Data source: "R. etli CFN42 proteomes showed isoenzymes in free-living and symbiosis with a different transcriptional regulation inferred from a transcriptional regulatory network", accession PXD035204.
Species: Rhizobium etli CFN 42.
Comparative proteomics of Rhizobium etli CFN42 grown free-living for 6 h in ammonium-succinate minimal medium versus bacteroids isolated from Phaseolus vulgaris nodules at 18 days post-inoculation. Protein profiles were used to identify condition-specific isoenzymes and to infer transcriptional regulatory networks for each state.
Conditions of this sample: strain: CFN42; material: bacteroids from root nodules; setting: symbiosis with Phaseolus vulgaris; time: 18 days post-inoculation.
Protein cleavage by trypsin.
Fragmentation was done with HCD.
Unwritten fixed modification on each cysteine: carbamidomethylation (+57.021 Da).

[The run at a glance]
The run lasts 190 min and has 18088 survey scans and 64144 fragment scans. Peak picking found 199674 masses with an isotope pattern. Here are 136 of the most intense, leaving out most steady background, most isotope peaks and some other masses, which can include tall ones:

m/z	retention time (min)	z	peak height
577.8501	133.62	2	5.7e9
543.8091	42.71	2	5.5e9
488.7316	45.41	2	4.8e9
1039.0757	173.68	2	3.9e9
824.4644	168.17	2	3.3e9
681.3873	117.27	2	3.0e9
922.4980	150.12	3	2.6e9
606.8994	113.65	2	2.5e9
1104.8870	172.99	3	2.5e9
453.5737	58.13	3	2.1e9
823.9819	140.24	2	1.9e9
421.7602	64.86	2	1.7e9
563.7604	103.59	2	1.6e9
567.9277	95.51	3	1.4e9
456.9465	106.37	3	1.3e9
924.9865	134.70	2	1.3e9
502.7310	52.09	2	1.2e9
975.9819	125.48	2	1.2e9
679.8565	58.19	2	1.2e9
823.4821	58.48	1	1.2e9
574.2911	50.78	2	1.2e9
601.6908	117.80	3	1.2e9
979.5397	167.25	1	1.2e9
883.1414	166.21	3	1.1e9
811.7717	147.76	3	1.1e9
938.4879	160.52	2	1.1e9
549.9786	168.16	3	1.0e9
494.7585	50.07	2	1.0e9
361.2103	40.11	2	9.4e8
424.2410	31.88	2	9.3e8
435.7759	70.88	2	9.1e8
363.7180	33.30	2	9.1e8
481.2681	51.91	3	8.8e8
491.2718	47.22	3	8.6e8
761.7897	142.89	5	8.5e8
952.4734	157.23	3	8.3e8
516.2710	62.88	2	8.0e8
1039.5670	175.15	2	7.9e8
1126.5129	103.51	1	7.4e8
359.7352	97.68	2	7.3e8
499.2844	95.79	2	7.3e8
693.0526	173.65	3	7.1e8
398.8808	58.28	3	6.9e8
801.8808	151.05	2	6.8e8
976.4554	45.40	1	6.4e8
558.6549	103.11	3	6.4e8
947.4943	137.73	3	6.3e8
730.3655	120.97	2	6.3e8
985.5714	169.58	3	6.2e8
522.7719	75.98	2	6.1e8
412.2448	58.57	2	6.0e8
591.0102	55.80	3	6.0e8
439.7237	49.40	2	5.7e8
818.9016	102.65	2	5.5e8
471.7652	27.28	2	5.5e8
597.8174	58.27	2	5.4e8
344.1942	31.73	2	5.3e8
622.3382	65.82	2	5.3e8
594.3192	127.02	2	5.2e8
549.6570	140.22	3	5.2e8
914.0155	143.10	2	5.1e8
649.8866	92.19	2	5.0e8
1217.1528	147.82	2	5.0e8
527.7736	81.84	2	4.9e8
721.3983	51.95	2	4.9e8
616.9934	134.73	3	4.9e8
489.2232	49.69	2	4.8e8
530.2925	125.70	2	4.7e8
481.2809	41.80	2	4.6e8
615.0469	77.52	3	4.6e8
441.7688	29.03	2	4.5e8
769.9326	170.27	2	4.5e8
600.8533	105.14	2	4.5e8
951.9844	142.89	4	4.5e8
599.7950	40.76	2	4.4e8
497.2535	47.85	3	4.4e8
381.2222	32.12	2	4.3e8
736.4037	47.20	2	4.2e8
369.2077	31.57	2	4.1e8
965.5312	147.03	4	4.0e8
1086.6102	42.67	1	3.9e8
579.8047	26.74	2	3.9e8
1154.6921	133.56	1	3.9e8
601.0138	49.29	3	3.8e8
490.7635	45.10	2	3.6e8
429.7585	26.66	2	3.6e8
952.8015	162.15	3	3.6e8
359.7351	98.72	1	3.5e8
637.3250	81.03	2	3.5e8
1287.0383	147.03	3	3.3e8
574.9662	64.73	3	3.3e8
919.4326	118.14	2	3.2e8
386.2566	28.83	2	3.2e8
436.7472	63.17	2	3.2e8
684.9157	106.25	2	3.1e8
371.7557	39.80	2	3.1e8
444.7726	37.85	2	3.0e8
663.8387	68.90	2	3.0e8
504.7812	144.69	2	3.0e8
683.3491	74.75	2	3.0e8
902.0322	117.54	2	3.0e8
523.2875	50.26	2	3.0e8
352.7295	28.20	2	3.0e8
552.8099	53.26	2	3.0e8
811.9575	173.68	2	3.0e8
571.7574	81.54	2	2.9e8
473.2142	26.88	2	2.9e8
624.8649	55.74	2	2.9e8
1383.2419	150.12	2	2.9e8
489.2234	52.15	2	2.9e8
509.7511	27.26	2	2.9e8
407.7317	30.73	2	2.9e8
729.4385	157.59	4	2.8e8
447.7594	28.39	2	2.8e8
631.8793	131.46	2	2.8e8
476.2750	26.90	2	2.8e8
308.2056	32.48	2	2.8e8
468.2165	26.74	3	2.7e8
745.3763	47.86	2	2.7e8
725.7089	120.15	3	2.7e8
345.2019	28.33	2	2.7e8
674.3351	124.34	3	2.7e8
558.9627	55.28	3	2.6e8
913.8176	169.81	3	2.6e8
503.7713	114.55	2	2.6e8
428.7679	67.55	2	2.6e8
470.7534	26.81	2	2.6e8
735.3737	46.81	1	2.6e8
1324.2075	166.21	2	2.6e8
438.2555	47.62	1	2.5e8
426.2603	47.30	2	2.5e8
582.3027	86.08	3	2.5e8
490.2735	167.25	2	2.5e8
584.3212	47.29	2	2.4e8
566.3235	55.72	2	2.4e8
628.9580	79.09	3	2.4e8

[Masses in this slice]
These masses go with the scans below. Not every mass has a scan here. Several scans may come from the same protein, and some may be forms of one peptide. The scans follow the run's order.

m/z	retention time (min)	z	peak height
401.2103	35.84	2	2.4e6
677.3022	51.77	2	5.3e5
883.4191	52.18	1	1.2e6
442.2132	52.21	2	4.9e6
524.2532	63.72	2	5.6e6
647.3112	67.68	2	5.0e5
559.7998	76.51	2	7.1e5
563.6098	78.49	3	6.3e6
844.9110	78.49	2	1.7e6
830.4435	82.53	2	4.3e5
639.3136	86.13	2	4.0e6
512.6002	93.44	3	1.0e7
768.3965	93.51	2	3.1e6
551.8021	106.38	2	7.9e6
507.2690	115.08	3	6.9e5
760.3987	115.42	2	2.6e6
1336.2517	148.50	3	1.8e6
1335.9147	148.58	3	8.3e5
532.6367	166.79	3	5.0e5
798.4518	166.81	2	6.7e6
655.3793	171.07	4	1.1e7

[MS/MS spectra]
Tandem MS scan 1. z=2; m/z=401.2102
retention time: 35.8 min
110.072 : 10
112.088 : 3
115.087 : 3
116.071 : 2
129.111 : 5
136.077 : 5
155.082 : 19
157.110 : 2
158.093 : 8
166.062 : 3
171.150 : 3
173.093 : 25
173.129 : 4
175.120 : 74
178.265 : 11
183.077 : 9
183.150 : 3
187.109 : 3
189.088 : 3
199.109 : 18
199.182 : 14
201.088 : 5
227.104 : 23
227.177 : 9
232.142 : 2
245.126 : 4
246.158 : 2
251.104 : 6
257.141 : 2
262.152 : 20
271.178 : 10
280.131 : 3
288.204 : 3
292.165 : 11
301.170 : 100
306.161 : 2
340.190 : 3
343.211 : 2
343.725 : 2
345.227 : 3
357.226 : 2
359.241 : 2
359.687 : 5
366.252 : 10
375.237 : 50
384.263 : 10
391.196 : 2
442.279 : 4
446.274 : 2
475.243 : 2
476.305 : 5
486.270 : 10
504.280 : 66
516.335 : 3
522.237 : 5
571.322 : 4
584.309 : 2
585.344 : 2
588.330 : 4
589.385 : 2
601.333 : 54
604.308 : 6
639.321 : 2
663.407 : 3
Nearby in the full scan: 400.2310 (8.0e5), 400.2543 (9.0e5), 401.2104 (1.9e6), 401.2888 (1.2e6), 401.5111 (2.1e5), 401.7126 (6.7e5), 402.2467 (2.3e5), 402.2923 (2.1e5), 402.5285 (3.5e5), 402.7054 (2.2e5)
Fragment matches:
y1 +R: 175.120
y2 +S: 262.152
y3 +L: 375.237
y4 +E: 504.280
y5 +P: 601.333
y5 2+: 301.170
b2 +EA: 201.088
y1-H2O: 157.110
y1-NH3: 158.093
y2-NH3: 245.126
y3-H2O: 357.226
y4-H2O: 486.270
y5-NH3: 584.309
y5-H2O 2+: 292.165
b2-H2O: 183.077
b3-H2O: 280.131
a2: 173.093
internal PE-CO: 199.109
internal PE: 227.104
internal PEL: 340.190
R-NH3 immonium: 112.088
Putative peptide: EAPELSR (probable, 90%)
From: Hypothetical conserved protein (RHE_CH02220, Q2K835)

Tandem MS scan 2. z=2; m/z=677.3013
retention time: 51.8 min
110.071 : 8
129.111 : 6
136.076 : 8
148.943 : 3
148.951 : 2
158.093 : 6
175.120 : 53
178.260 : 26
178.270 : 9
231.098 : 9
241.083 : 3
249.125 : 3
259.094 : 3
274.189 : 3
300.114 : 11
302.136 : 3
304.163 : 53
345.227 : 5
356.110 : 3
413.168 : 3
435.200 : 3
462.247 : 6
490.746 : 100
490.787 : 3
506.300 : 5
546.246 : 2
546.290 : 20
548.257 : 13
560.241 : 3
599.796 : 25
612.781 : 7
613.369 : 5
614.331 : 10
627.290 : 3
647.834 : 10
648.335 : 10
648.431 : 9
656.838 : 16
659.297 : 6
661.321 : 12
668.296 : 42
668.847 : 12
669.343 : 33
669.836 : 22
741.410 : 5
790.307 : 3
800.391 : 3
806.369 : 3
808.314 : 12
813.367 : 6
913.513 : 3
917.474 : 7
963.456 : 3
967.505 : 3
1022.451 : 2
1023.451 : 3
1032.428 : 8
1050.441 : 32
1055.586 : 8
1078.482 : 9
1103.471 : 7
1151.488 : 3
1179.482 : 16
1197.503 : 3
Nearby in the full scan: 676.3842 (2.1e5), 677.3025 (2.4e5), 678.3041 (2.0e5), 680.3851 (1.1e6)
Fragment matches:
y1 +R: 175.120
y2 +E: 304.163
y4 +LE: 546.290
y5 +D: 661.321
y7 2+ +YR: 490.746
y8 2+ +D: 548.257
y9 2+ +E: 612.781
b2 +EE: 259.094
b6: 808.314
b8 +LE: 1050.441
b9 +E: 1179.482
y1-NH3: 158.093
y6-NH3: 800.391
y7-NH3: 963.456
y8-NH3: 1078.482
b2-H2O: 241.083
b3-H2O: 356.110
b6-H2O: 790.307
b8-H2O: 1032.428
a2: 231.098
a8: 1022.451
a9: 1151.488
p-H2O 2+: 668.296
internal DYR: 435.200
Y immonium: 136.076
a8 isotope: 1023.451
Putative peptide: EEDYRDLEER (secure, 98%)
From: Hypothetical conserved protein (RHE_CH02220, Q2K835)

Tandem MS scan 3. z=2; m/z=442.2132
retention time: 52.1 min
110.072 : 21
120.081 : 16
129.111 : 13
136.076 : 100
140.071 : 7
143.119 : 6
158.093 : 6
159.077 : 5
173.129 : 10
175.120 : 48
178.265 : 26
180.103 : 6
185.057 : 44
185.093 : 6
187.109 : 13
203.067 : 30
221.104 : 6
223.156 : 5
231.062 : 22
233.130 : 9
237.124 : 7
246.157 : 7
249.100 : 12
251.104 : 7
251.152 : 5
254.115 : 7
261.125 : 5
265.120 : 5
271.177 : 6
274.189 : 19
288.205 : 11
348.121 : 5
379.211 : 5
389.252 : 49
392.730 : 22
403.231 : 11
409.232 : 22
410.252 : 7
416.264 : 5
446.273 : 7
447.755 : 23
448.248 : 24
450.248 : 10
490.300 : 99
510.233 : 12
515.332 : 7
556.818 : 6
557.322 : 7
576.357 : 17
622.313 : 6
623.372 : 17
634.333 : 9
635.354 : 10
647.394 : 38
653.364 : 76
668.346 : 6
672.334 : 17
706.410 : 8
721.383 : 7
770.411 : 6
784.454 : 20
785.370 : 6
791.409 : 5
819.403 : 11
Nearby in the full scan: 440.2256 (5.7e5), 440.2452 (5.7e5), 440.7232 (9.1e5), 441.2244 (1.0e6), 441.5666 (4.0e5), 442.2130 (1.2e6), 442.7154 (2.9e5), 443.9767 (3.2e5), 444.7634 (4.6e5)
Fragment matches:
y1 +R: 175.120
y2 +I: 288.205
y3 +T: 389.252
y4 +T: 490.300
y5 +Y: 653.364
b2 +DD: 231.062
y1-NH3: 158.093
y2-NH3: 271.177
y5-H2O: 635.354
a2: 203.067
internal YT-CO: 237.124
internal YT: 265.120
Y immonium: 136.076
Putative peptide: DDYTTIR (secure, 99%)
From: Tail-specific protease (prc, A0AAN1BK57)

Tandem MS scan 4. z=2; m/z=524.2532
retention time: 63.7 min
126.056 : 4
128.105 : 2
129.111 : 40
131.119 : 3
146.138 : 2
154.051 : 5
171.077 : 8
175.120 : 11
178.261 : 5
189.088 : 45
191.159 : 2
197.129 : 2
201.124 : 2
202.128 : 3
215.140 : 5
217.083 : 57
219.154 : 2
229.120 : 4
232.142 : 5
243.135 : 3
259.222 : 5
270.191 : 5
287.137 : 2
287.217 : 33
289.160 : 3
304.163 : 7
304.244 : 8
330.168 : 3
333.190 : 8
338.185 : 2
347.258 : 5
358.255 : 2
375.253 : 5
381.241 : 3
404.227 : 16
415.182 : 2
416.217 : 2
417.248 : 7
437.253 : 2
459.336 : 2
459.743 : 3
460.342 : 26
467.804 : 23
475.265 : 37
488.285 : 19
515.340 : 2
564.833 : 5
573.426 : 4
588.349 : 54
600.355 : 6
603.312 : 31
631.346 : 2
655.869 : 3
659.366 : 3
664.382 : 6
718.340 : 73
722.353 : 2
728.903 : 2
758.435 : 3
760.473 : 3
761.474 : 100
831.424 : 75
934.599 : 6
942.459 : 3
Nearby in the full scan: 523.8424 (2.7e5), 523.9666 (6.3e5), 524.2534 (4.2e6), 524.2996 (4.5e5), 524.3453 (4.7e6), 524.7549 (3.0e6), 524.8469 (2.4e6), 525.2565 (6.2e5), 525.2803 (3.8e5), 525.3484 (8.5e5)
Fragment matches:
y1 +R: 175.120
y2 +E: 304.163
y3 +I: 417.248
y4 +A: 488.285
y5 +D: 603.312
y6 +D: 718.340
y7 +I: 831.424
y7 2+: 416.217
b2 +SE: 217.083
b3 +I: 330.168
y2-NH3: 287.137
y8-H2O: 942.459
a2: 189.088
internal ID-CO: 201.124
internal EI-CO: 215.140
internal ID: 229.120
internal EI: 243.135
internal IDDA: 415.182
Putative peptide: SEIDDAIER (secure, 99%)
From: Tail-specific protease (prc, A0AAN1BK57)

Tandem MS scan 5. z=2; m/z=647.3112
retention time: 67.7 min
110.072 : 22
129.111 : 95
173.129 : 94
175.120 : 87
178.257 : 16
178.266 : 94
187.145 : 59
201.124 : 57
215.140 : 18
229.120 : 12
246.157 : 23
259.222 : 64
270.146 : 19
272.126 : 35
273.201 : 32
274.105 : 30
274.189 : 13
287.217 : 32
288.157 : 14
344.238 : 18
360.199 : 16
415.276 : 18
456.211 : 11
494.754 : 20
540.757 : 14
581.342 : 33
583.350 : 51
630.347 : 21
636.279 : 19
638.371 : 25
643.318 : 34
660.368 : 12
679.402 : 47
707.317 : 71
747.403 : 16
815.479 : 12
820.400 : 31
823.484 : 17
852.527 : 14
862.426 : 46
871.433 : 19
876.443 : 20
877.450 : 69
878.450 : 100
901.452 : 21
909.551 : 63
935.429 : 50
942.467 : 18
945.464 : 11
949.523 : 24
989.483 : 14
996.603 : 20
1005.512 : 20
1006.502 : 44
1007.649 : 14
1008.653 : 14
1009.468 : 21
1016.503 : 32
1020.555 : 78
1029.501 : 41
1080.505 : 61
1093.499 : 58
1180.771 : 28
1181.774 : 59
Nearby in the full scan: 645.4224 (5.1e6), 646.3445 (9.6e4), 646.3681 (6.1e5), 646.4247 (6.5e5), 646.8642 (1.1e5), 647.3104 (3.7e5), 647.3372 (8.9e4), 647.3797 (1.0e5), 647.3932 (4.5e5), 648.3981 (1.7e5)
Fragment matches:
y1 +R: 175.120
y2 +A: 246.157
y3 +N: 360.199
y5 +M(ox)E: 636.279
y6 +A: 707.317
y7 +I: 820.400
y8 +D: 935.429
y10 +SA: 1093.499
b2 +SL: 201.124
b3 +S: 288.157
y6-CH4SO: 643.318
y8-CH4SO: 871.433
y9-CH4SO: 942.467
y10-CH4SO: 1029.501
b3-H2O: 270.146
b5-H2O: 456.211
a2: 173.129
internal SAD: 274.105
Putative peptide: SLSADIAM(ox)ENAR (secure, 99%)
From: Tail-specific protease (prc, A0AAN1BK57)

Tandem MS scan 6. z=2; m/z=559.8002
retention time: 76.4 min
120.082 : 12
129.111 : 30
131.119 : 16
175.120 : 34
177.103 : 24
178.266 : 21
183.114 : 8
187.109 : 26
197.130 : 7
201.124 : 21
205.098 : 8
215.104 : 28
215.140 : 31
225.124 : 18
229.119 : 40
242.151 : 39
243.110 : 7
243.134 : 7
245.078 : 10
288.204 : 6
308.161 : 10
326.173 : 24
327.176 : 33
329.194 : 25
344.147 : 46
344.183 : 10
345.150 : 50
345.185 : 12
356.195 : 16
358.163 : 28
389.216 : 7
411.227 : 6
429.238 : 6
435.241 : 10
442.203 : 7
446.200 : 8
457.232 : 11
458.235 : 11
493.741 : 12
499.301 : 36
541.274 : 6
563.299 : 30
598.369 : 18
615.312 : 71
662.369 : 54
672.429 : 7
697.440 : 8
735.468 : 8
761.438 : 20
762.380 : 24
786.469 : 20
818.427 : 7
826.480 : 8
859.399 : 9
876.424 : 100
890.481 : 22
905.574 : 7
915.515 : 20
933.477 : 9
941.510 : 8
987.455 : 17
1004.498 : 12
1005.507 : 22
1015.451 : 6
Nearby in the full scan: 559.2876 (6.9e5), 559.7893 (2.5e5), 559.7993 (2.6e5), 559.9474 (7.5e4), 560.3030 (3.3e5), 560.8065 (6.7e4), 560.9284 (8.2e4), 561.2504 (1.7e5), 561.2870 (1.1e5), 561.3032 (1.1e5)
Fragment matches:
y1 +R: 175.120
y2 +I: 288.204
y3 +M(ox): 435.241
y4 +Q: 563.299
y5 +V: 662.369
y6 +V: 761.438
y7 +E: 890.481
y8 +D: 1005.507
b2 +LD: 229.119
b3 +E: 358.163
b4 +V: 457.232
y4-CH4SO: 499.301
y5-CH4SO: 598.369
y6-CH4SO: 697.440
y7-CH4SO: 826.480
y8-CH4SO: 941.510
a2: 201.124
a4: 429.238
internal DEV: 344.147
Putative peptide: LDEVVQM(ox)IR (secure, 99%)
From: Tail-specific protease (prc, A0AAN1BK57)
Another precursor seems to contribute: IQNFPEVDR (2+), giving b2 242.151, b3 356.195, y3 389.216, y5 615.312, y6 762.380, y7 876.424

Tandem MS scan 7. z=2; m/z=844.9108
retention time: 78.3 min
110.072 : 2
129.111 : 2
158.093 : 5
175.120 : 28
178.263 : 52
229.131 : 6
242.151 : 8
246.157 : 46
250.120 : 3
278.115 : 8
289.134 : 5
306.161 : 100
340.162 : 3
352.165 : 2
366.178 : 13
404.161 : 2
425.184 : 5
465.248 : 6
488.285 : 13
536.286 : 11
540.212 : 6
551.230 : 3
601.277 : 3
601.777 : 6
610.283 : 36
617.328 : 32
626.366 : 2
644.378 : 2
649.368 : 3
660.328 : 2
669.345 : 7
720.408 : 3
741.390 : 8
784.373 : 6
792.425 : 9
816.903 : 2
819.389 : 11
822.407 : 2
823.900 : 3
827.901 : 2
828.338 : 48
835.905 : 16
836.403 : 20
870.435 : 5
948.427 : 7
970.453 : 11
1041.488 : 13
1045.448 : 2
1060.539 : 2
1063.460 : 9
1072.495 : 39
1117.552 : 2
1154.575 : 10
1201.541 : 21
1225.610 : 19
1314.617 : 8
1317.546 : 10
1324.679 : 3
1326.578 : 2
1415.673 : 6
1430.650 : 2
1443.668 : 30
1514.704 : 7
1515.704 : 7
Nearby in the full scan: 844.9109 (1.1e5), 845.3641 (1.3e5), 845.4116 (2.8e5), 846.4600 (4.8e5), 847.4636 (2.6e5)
Fragment matches:
y1 +R: 175.120
y2 +A: 246.157
y4 +LE: 488.285
y5 +E: 617.328
y7 +SD: 819.389
y8 +E: 948.427
y9 +D: 1063.460
y10 2+ +R: 610.283
b3 +AGL: 242.151
b6 +IDR: 626.366
b7 +D: 741.390
b8 +E: 870.435
b10 +SD: 1072.495
b11 +E: 1201.541
b11 2+: 601.277
b12 +L: 1314.617
b13 +E: 1443.668
b14 +A: 1514.704
y1-NH3: 158.093
y2-NH3: 229.131
y9-H2O: 1045.448
y10-NH3 2+: 601.777
y12-NH3: 1430.650
a13: 1415.673
p-H2O 2+: 835.905
p-NH3 2+: 836.403
b14 isotope: 1515.704
Putative peptide: AGLIDRDESDELEAR (secure, 99%)
From: Hypothetical conserved protein (RHE_CH02220, Q2K835)

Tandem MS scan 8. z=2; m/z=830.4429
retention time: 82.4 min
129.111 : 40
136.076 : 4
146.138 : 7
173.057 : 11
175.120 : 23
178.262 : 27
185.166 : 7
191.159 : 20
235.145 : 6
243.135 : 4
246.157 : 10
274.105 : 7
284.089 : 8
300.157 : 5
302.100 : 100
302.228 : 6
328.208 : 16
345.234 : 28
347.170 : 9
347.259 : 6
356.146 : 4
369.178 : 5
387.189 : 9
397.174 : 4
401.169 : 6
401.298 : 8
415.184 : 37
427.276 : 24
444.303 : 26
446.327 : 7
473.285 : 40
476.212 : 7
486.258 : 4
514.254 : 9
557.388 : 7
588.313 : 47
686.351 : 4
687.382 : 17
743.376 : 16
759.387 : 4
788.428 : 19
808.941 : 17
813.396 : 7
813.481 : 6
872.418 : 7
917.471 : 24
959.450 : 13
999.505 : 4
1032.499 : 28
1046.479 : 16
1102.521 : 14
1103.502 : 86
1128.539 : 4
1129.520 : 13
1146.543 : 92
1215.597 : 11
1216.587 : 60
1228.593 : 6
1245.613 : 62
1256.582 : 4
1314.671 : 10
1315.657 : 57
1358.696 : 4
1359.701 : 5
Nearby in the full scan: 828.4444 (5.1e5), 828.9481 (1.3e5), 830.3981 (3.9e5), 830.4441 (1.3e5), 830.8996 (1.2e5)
Fragment matches: none
Putative peptide: none found
Some peaks fit a peptide that may have been co-isolated: DGEIVNDETVDQVAR (2+), giving b2 173.057, y1 175.120, y2 246.157, b3 302.100, b4 415.184, y4 473.285, b5 514.254, y5 588.313, y6 687.382, y7 788.428, y8 917.471, y9 1032.499, y10 1146.543, y11 1245.613, y12 1358.696

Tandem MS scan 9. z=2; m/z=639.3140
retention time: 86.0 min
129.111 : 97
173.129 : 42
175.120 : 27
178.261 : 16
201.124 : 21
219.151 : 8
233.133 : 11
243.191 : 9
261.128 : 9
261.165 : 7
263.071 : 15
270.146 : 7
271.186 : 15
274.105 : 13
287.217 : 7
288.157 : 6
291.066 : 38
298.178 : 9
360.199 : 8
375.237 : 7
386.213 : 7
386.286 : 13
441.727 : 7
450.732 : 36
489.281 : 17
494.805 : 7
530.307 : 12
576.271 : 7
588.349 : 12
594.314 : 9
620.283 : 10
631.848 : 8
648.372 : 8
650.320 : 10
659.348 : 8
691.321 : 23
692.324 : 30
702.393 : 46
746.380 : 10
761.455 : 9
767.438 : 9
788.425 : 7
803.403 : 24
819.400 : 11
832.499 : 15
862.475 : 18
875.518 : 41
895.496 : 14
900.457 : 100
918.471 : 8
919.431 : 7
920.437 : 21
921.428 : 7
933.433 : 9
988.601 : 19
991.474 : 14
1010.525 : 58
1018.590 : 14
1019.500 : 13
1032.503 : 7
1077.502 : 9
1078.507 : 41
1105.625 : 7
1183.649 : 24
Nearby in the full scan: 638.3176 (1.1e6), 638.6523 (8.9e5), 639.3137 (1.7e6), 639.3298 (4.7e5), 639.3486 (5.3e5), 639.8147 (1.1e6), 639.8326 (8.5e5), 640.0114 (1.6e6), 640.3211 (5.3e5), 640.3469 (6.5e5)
Compared with scan 5, the neutral mass is about 15.99 Da lighter. Shared peaks include scan 5's b2, b3, y1 and y3. Shifted by that mass: that scan's y5 to 620.283, y6 to 691.321, y8 to 919.431, y10 to 1077.502.
Fragment matches:
y1 +R: 175.120
y3 +NA: 360.199
y5 +ME: 620.283
y6 +A: 691.321
y8 +DI: 919.431
y10 +SA: 1077.502
b2 +SL: 201.124
b3 +S: 288.157
b3-H2O: 270.146
a2: 173.129
Putative peptide: SLSADIAMENAR (probable, 90%)
From: Tail-specific protease (prc, A0AAN1BK57)

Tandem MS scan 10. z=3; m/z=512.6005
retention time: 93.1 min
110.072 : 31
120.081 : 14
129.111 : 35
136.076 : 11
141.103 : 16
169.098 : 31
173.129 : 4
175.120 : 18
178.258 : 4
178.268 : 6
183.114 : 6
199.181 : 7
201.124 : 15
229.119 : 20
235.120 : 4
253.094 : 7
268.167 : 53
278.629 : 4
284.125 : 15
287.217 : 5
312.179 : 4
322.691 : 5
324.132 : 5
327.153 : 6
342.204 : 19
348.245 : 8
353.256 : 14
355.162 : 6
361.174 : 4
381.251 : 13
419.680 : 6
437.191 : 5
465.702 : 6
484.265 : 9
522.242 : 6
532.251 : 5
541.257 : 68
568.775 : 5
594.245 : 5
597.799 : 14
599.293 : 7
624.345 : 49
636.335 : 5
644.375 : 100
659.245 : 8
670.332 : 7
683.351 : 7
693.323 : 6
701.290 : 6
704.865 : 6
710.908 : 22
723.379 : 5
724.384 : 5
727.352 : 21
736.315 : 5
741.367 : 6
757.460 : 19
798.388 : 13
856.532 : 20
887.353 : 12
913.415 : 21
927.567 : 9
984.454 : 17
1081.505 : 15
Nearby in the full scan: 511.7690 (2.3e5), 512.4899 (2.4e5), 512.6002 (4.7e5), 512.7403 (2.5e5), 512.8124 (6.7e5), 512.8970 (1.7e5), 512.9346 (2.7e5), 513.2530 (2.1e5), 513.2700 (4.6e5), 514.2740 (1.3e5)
Fragment matches:
y1 +R: 175.120
y2 +H: 312.179
y4 +AT: 484.265
y5 +D: 599.293
y6 +A: 670.332
y7 +G: 727.352
y8 +A: 798.388
y9 +D: 913.415
y10 +A: 984.454
y11 +P: 1081.505
y11 2+: 541.257
y12 2+ +L: 597.799
b2 +LD: 229.119
b3 +I: 342.204
y6-NH3 2+: 327.153
y11-H2O 2+: 532.251
a2: 201.124
internal PAD: 284.125
internal PADA: 355.162
H immonium: 110.072
Putative peptide: LDILPADAGADATHR (secure, 99%)
From: Tail-specific protease (prc, A0AAN1BK57)

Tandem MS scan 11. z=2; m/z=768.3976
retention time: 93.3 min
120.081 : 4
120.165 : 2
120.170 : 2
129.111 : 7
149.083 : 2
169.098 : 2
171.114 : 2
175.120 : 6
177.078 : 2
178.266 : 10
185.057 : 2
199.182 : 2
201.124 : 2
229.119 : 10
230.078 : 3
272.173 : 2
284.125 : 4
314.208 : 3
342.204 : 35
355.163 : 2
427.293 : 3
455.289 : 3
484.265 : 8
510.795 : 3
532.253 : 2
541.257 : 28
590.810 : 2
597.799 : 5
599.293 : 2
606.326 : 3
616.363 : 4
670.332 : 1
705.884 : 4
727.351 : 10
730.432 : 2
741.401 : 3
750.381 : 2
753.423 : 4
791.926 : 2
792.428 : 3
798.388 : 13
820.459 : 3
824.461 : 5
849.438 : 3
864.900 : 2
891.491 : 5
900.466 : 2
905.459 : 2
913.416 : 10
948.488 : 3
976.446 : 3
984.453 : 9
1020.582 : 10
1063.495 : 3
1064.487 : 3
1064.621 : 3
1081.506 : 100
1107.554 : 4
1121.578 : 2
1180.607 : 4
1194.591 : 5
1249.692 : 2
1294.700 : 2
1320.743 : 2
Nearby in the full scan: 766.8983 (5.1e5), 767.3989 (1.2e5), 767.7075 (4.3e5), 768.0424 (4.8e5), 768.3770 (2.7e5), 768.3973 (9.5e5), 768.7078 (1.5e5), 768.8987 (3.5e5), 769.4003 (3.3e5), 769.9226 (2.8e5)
Same neutral mass as scan 10, at another charge and at about the same time. Shared peaks include scan 10's y6, y7, y8, y9, y10, y11, y11 2+ and y12 2+.
Fragment matches:
y1 +R: 175.120
y4 +ATH: 484.265
y5 +D: 599.293
y6 +A: 670.332
y7 +G: 727.351
y8 +A: 798.388
y9 +D: 913.416
y10 +A: 984.453
y11 +P: 1081.506
y11 2+: 541.257
y12 +L: 1194.591
y12 2+: 597.799
b2 +LD: 229.119
b3 +I: 342.204
b4 +L: 455.289
y11-H2O: 1063.495
y11-NH3: 1064.487
y11-H2O 2+: 532.253
a2: 201.124
a3: 314.208
a4: 427.293
internal PA: 169.098
internal PAD: 284.125
internal PADA: 355.163
Putative peptide: LDILPADAGADATHR (secure, 99%)
From: Tail-specific protease (prc, A0AAN1BK57)

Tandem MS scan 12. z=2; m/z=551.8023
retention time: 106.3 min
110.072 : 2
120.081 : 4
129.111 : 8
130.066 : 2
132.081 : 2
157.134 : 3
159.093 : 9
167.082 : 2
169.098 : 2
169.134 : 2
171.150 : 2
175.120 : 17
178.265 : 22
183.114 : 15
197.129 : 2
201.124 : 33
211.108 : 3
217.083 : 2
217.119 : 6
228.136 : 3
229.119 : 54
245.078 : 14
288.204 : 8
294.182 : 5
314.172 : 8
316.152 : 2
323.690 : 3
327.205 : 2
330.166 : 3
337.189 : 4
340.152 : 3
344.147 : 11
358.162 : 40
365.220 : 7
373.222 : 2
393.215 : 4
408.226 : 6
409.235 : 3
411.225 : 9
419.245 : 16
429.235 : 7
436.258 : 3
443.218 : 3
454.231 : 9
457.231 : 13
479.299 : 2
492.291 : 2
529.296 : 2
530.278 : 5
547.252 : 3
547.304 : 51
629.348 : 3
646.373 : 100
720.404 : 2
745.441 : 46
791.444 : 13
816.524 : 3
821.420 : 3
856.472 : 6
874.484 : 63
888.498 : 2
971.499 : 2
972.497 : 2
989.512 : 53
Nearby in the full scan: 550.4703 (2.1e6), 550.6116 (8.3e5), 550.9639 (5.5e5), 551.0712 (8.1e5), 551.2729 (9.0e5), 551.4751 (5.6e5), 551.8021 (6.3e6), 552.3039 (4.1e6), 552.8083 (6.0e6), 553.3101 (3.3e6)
Compared with scan 6, this peptide measures about 16.00 Da lighter. Recurring here: scan 6's b2, b3, b4, y1 and y2. Shifted by that mass: that scan's y3 to 419.245, y4 to 547.304, y5 to 646.373, y6 to 745.441, y7 to 874.484.
Fragment matches:
y1 +R: 175.120
y2 +I: 288.204
y3 +M: 419.245
y4 +Q: 547.304
y5 +V: 646.373
y5 2+: 323.690
y6 +V: 745.441
y6 2+: 373.222
y7 +E: 874.484
y8 +D: 989.512
b2 +LD: 229.119
b3 +E: 358.162
b4 +V: 457.231
y4-H2O: 529.296
y4-NH3: 530.278
y5-NH3: 629.348
y7-H2O: 856.472
y7-NH3 2+: 429.235
y8-H2O: 971.499
b2-H2O: 211.108
b3-H2O: 340.152
a2: 201.124
a3: 330.166
internal DE-CO: 217.083
internal VQ: 228.136
internal DE: 245.078
internal VVQ: 327.205
internal DEV: 344.147
internal DEVV: 443.218
y8-H2O isotope: 972.497
Putative peptide: LDEVVQMIR (secure, 99%)
From: Tail-specific protease (prc, A0AAN1BK57)

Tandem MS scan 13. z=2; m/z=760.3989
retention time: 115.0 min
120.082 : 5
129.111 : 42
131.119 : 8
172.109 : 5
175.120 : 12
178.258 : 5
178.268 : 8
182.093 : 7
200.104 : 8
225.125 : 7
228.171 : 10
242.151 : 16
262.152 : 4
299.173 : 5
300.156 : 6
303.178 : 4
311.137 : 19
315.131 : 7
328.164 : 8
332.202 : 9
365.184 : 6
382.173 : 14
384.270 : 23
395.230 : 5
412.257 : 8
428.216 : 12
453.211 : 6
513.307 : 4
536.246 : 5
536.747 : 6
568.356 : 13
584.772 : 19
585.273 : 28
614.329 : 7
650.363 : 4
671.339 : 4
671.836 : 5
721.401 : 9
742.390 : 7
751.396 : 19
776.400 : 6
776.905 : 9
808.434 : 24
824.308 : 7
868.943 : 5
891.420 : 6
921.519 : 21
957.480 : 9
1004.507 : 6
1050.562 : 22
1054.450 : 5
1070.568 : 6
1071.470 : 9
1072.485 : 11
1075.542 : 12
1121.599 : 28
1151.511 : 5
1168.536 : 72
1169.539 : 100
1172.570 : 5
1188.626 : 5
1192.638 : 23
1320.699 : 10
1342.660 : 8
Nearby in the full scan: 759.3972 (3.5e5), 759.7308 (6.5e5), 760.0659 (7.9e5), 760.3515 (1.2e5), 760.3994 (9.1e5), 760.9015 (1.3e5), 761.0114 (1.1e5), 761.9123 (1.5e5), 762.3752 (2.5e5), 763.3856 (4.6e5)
Fragment matches:
y1 +R: 175.120
y2 +S: 262.152
y5 +QFL: 650.363
y6 +A: 721.401
y7 +S: 808.434
y8 +L: 921.519
y9 +E: 1050.562
y10 +A: 1121.599
y11 +A: 1192.638
y12 +Q: 1320.699
b2 +QA: 200.104
b3 +Q: 328.164
b2-H2O: 182.093
b3-NH3: 311.137
b4-NH3: 382.173
b5-NH3: 453.211
a2: 172.109
p-H2O 2+: 751.396
F immonium: 120.082
Putative peptide: QAQAAELSAQFLSR (secure, 99%)
From: Tail-specific protease (prc, A0AAN1BK57)

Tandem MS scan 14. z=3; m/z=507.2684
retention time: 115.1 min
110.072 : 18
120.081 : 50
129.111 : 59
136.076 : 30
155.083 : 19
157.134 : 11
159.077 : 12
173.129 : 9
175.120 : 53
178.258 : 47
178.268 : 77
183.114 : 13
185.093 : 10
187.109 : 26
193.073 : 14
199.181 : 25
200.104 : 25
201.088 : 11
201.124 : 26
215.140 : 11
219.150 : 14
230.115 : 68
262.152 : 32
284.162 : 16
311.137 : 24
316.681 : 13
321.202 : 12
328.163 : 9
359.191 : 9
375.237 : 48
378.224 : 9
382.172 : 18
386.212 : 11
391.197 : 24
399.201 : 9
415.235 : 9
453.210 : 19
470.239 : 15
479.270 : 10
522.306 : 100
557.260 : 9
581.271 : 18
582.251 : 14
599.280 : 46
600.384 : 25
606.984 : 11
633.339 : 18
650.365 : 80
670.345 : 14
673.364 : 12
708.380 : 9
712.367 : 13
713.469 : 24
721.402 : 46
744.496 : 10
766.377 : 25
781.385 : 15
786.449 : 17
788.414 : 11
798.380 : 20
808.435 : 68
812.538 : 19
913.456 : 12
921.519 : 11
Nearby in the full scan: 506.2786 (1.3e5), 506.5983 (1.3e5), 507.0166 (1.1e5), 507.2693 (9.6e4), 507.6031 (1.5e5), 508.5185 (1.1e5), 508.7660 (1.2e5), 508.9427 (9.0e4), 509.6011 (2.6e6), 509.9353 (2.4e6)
The same neutral mass as scan 13, in a different charge state and at about the same time. Recurring here: that scan's b2, b3, y1, y2, y5, y6, y7 and y8.
Fragment matches:
y1 +R: 175.120
y2 +S: 262.152
y3 +L: 375.237
y4 +F: 522.306
y5 +Q: 650.365
y6 +A: 721.402
y7 +S: 808.435
y8 +L: 921.519
b2 +QA: 200.104
b3 +Q: 328.163
b4 +A: 399.201
b5 +A: 470.239
b6 +E: 599.280
b7 +L: 712.367
y5-NH3: 633.339
y5-H2O 2+: 316.681
b3-NH3: 311.137
b4-NH3: 382.172
b5-NH3: 453.210
b6-H2O: 581.271
b6-NH3: 582.251
b8-H2O: 781.385
internal SA: 159.077
internal LS-CO: 173.129
internal LS-H2O: 183.114
internal AE: 201.088
internal LS: 201.124
F immonium: 120.081
Putative peptide: QAQAAELSAQFLSR (secure, 99%)
From: Tail-specific protease (prc, A0AAN1BK57)

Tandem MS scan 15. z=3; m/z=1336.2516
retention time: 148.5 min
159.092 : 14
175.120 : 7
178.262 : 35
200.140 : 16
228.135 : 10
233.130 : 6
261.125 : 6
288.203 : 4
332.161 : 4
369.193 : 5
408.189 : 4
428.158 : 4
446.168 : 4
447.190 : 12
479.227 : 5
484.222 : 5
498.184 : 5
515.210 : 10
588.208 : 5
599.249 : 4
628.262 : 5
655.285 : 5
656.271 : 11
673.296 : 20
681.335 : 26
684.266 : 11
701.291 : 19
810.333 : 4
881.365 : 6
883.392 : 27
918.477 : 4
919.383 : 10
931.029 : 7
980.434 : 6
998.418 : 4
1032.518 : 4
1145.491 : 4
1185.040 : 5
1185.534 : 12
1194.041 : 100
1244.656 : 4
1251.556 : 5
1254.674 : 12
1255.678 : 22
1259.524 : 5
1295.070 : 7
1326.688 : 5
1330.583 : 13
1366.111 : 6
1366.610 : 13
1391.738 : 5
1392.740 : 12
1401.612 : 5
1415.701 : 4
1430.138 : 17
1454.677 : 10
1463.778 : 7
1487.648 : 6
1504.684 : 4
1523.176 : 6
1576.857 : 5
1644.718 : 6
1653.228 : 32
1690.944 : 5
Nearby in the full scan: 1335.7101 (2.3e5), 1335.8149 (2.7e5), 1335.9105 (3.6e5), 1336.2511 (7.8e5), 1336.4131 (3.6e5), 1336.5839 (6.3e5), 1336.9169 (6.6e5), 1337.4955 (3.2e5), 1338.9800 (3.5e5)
Fragment matches:
y1 +R: 175.120
y6: 681.335
y8 +SD: 883.392
y9 +D: 998.418
y10 +F: 1145.491
y11 +N: 1259.524
y12 +A: 1330.583
y13 +A: 1401.612
y22 2+: 1194.041
y23 2+ +D: 1251.556
y24 2+ +S: 1295.070
y26 2+ +AA: 1366.111
y28 2+ +GA: 1430.138
y29 2+ +D: 1487.648
y30 2+ +A: 1523.176
y32 2+ +PY: 1653.228
b2 +NL: 228.135
b5 +DDG: 515.210
b6 +W: 701.291
y6-H2O 2+: 332.161
y22-H2O 2+: 1185.040
y22-NH3 2+: 1185.534
y32-NH3 2+: 1644.718
b5-NH3: 498.184
b6-NH3: 684.266
a2: 200.140
a6: 673.296
internal PY-CO: 233.130
internal PY: 261.125
internal PYAD: 447.190
W immonium: 159.092
y26 2+ isotope: 1366.610
Putative peptide: NLDDGWPYADGAAASDPANRPYGETAANFDSDSNTGFR with an M+1 precursor (probable, 90%)
From: Hypothetical conserved protein (RHE_CH02220, Q2K835)

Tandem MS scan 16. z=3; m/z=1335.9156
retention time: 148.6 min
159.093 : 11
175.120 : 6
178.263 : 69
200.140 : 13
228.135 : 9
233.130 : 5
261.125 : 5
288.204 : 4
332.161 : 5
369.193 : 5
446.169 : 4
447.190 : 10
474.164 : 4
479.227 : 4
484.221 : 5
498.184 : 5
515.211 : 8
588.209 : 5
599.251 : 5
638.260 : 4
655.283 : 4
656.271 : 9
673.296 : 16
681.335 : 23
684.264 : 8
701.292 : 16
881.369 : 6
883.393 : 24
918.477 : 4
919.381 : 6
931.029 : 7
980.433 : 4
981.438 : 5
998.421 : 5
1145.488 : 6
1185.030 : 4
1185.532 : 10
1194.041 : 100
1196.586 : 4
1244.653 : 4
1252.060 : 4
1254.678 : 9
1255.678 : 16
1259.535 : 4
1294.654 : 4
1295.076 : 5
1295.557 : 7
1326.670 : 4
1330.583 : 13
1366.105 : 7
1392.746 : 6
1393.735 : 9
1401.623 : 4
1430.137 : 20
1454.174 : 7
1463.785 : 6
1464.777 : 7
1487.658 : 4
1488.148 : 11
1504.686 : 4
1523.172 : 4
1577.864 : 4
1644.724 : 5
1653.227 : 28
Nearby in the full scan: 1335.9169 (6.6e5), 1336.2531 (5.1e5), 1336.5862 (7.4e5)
Fragment matches:
y1 +R: 175.120
y6: 681.335
y8 +SD: 883.393
y9 +D: 998.421
y10 +F: 1145.488
y11 +N: 1259.535
y12 +A: 1330.583
y13 +A: 1401.623
y22 2+: 1194.041
y24 2+ +SD: 1295.076
y26 2+ +AA: 1366.105
y28 2+ +GA: 1430.137
y29 2+ +D: 1487.658
y30 2+ +A: 1523.172
y32 2+ +PY: 1653.227
b2 +NL: 228.135
b5 +DDG: 515.211
b6 +W: 701.292
y6-H2O 2+: 332.161
y22-H2O 2+: 1185.030
y22-NH3 2+: 1185.532
y32-NH3 2+: 1644.724
b5-NH3: 498.184
b6-NH3: 684.264
a2: 200.140
a6: 673.296
internal PY-CO: 233.130
internal PY: 261.125
internal PYAD: 447.190
internal DDGW: 474.164
W immonium: 159.093
y29 2+ isotope: 1488.148
Putative peptide: NLDDGWPYADGAAASDPANRPYGETAANFDSDSNTGFR (probable, 90%)
From: Hypothetical conserved protein (RHE_CH02220, Q2K835)

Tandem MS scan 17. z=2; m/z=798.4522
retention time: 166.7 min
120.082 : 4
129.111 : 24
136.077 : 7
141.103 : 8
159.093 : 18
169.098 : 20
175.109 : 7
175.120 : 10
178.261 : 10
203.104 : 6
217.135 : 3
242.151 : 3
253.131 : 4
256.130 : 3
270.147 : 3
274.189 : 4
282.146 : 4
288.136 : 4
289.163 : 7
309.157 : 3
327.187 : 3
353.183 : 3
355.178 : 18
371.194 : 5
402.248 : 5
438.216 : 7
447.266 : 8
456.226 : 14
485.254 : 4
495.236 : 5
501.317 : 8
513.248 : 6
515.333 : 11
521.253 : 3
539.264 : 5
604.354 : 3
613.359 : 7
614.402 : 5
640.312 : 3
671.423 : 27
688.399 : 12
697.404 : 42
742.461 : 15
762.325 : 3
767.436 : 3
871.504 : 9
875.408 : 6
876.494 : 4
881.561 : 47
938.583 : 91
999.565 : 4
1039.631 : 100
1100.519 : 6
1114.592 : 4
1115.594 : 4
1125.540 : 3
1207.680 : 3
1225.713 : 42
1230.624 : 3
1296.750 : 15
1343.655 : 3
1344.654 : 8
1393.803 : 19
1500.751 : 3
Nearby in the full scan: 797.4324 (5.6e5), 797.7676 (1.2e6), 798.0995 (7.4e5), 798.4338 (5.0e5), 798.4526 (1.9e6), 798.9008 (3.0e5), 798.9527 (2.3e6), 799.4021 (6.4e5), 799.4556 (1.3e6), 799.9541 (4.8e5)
Fragment matches:
y1 +R: 175.120
y2 +N: 289.163
y3 +I: 402.248
y4 +L: 515.333
y5 +V: 614.402
y6 +G: 671.423
y8 +PL: 881.561
y9 +G: 938.583
y10 +T: 1039.631
y11 +W: 1225.713
y11 2+: 613.359
y12 +A: 1296.750
y13 +P: 1393.803
y13 2+: 697.404
b2 +TT: 203.104
b4 +PA: 371.194
y11-H2O 2+: 604.354
y13-H2O 2+: 688.399
b3-H2O: 282.146
b4-H2O: 353.183
b5-H2O: 539.264
b6-H2O: 640.312
a2: 175.109
internal PA-CO: 141.103
internal PA: 169.098
internal TGP: 256.130
internal TPA: 270.147
internal WT: 288.136
internal PAW: 355.178
internal TPAW: 456.226
internal PAWTG: 513.248
W immonium: 159.093
Putative peptide: TTPAWTGPLGVLINR (secure, 99%)
From: Tail-specific protease (prc, A0AAN1BK57)

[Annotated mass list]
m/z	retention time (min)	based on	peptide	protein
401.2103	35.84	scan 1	EAPELSR	Hypothetical conserved protein (Q2K835)
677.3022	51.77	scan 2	EEDYRDLEER	Hypothetical conserved protein (Q2K835)
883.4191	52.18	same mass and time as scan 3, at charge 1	DDYTTIR	prc
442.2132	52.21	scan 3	DDYTTIR	prc
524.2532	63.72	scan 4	SEIDDAIER	prc
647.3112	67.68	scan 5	SLSADIAM(ox)ENAR	prc
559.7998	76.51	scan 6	LDEVVQM(ox)IR	prc
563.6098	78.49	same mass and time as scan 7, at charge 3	AGLIDRDESDELEAR	Hypothetical conserved protein (Q2K835)
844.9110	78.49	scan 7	AGLIDRDESDELEAR	Hypothetical conserved protein (Q2K835)
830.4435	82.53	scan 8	no label	-
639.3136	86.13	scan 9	SLSADIAMENAR	prc
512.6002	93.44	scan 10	LDILPADAGADATHR	prc
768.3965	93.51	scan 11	LDILPADAGADATHR	prc
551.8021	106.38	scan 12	LDEVVQMIR	prc
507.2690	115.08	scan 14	QAQAAELSAQFLSR	prc
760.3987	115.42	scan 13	QAQAAELSAQFLSR	prc
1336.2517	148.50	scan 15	NLDDGWPYADGAAASDPANRPYGETAANFDSDSNTGFR with an M+1 precursor	Hypothetical conserved protein (Q2K835)
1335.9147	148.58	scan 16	NLDDGWPYADGAAASDPANRPYGETAANFDSDSNTGFR	Hypothetical conserved protein (Q2K835)
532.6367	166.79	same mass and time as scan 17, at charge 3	TTPAWTGPLGVLINR	prc
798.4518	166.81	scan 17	TTPAWTGPLGVLINR	prc
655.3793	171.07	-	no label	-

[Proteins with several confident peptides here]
- Scans 1, 2, 7, 15 and 16: 4 peptides of Hypothetical conserved protein (RHE_CH02220, Q2K835). These scans cover residues 13-67 and 86-100 of its 170 residues.
- Scans 3, 4, 5, 6, 9, 10, 11, 12, 13, 14 and 17: 7 peptides of Tail-specific protease (prc, A0AAN1BK57). These scans cover residues 34-47, 91-99, 249-255, 294-302, 311-325, 447-461 and 655-666 of its 705 residues.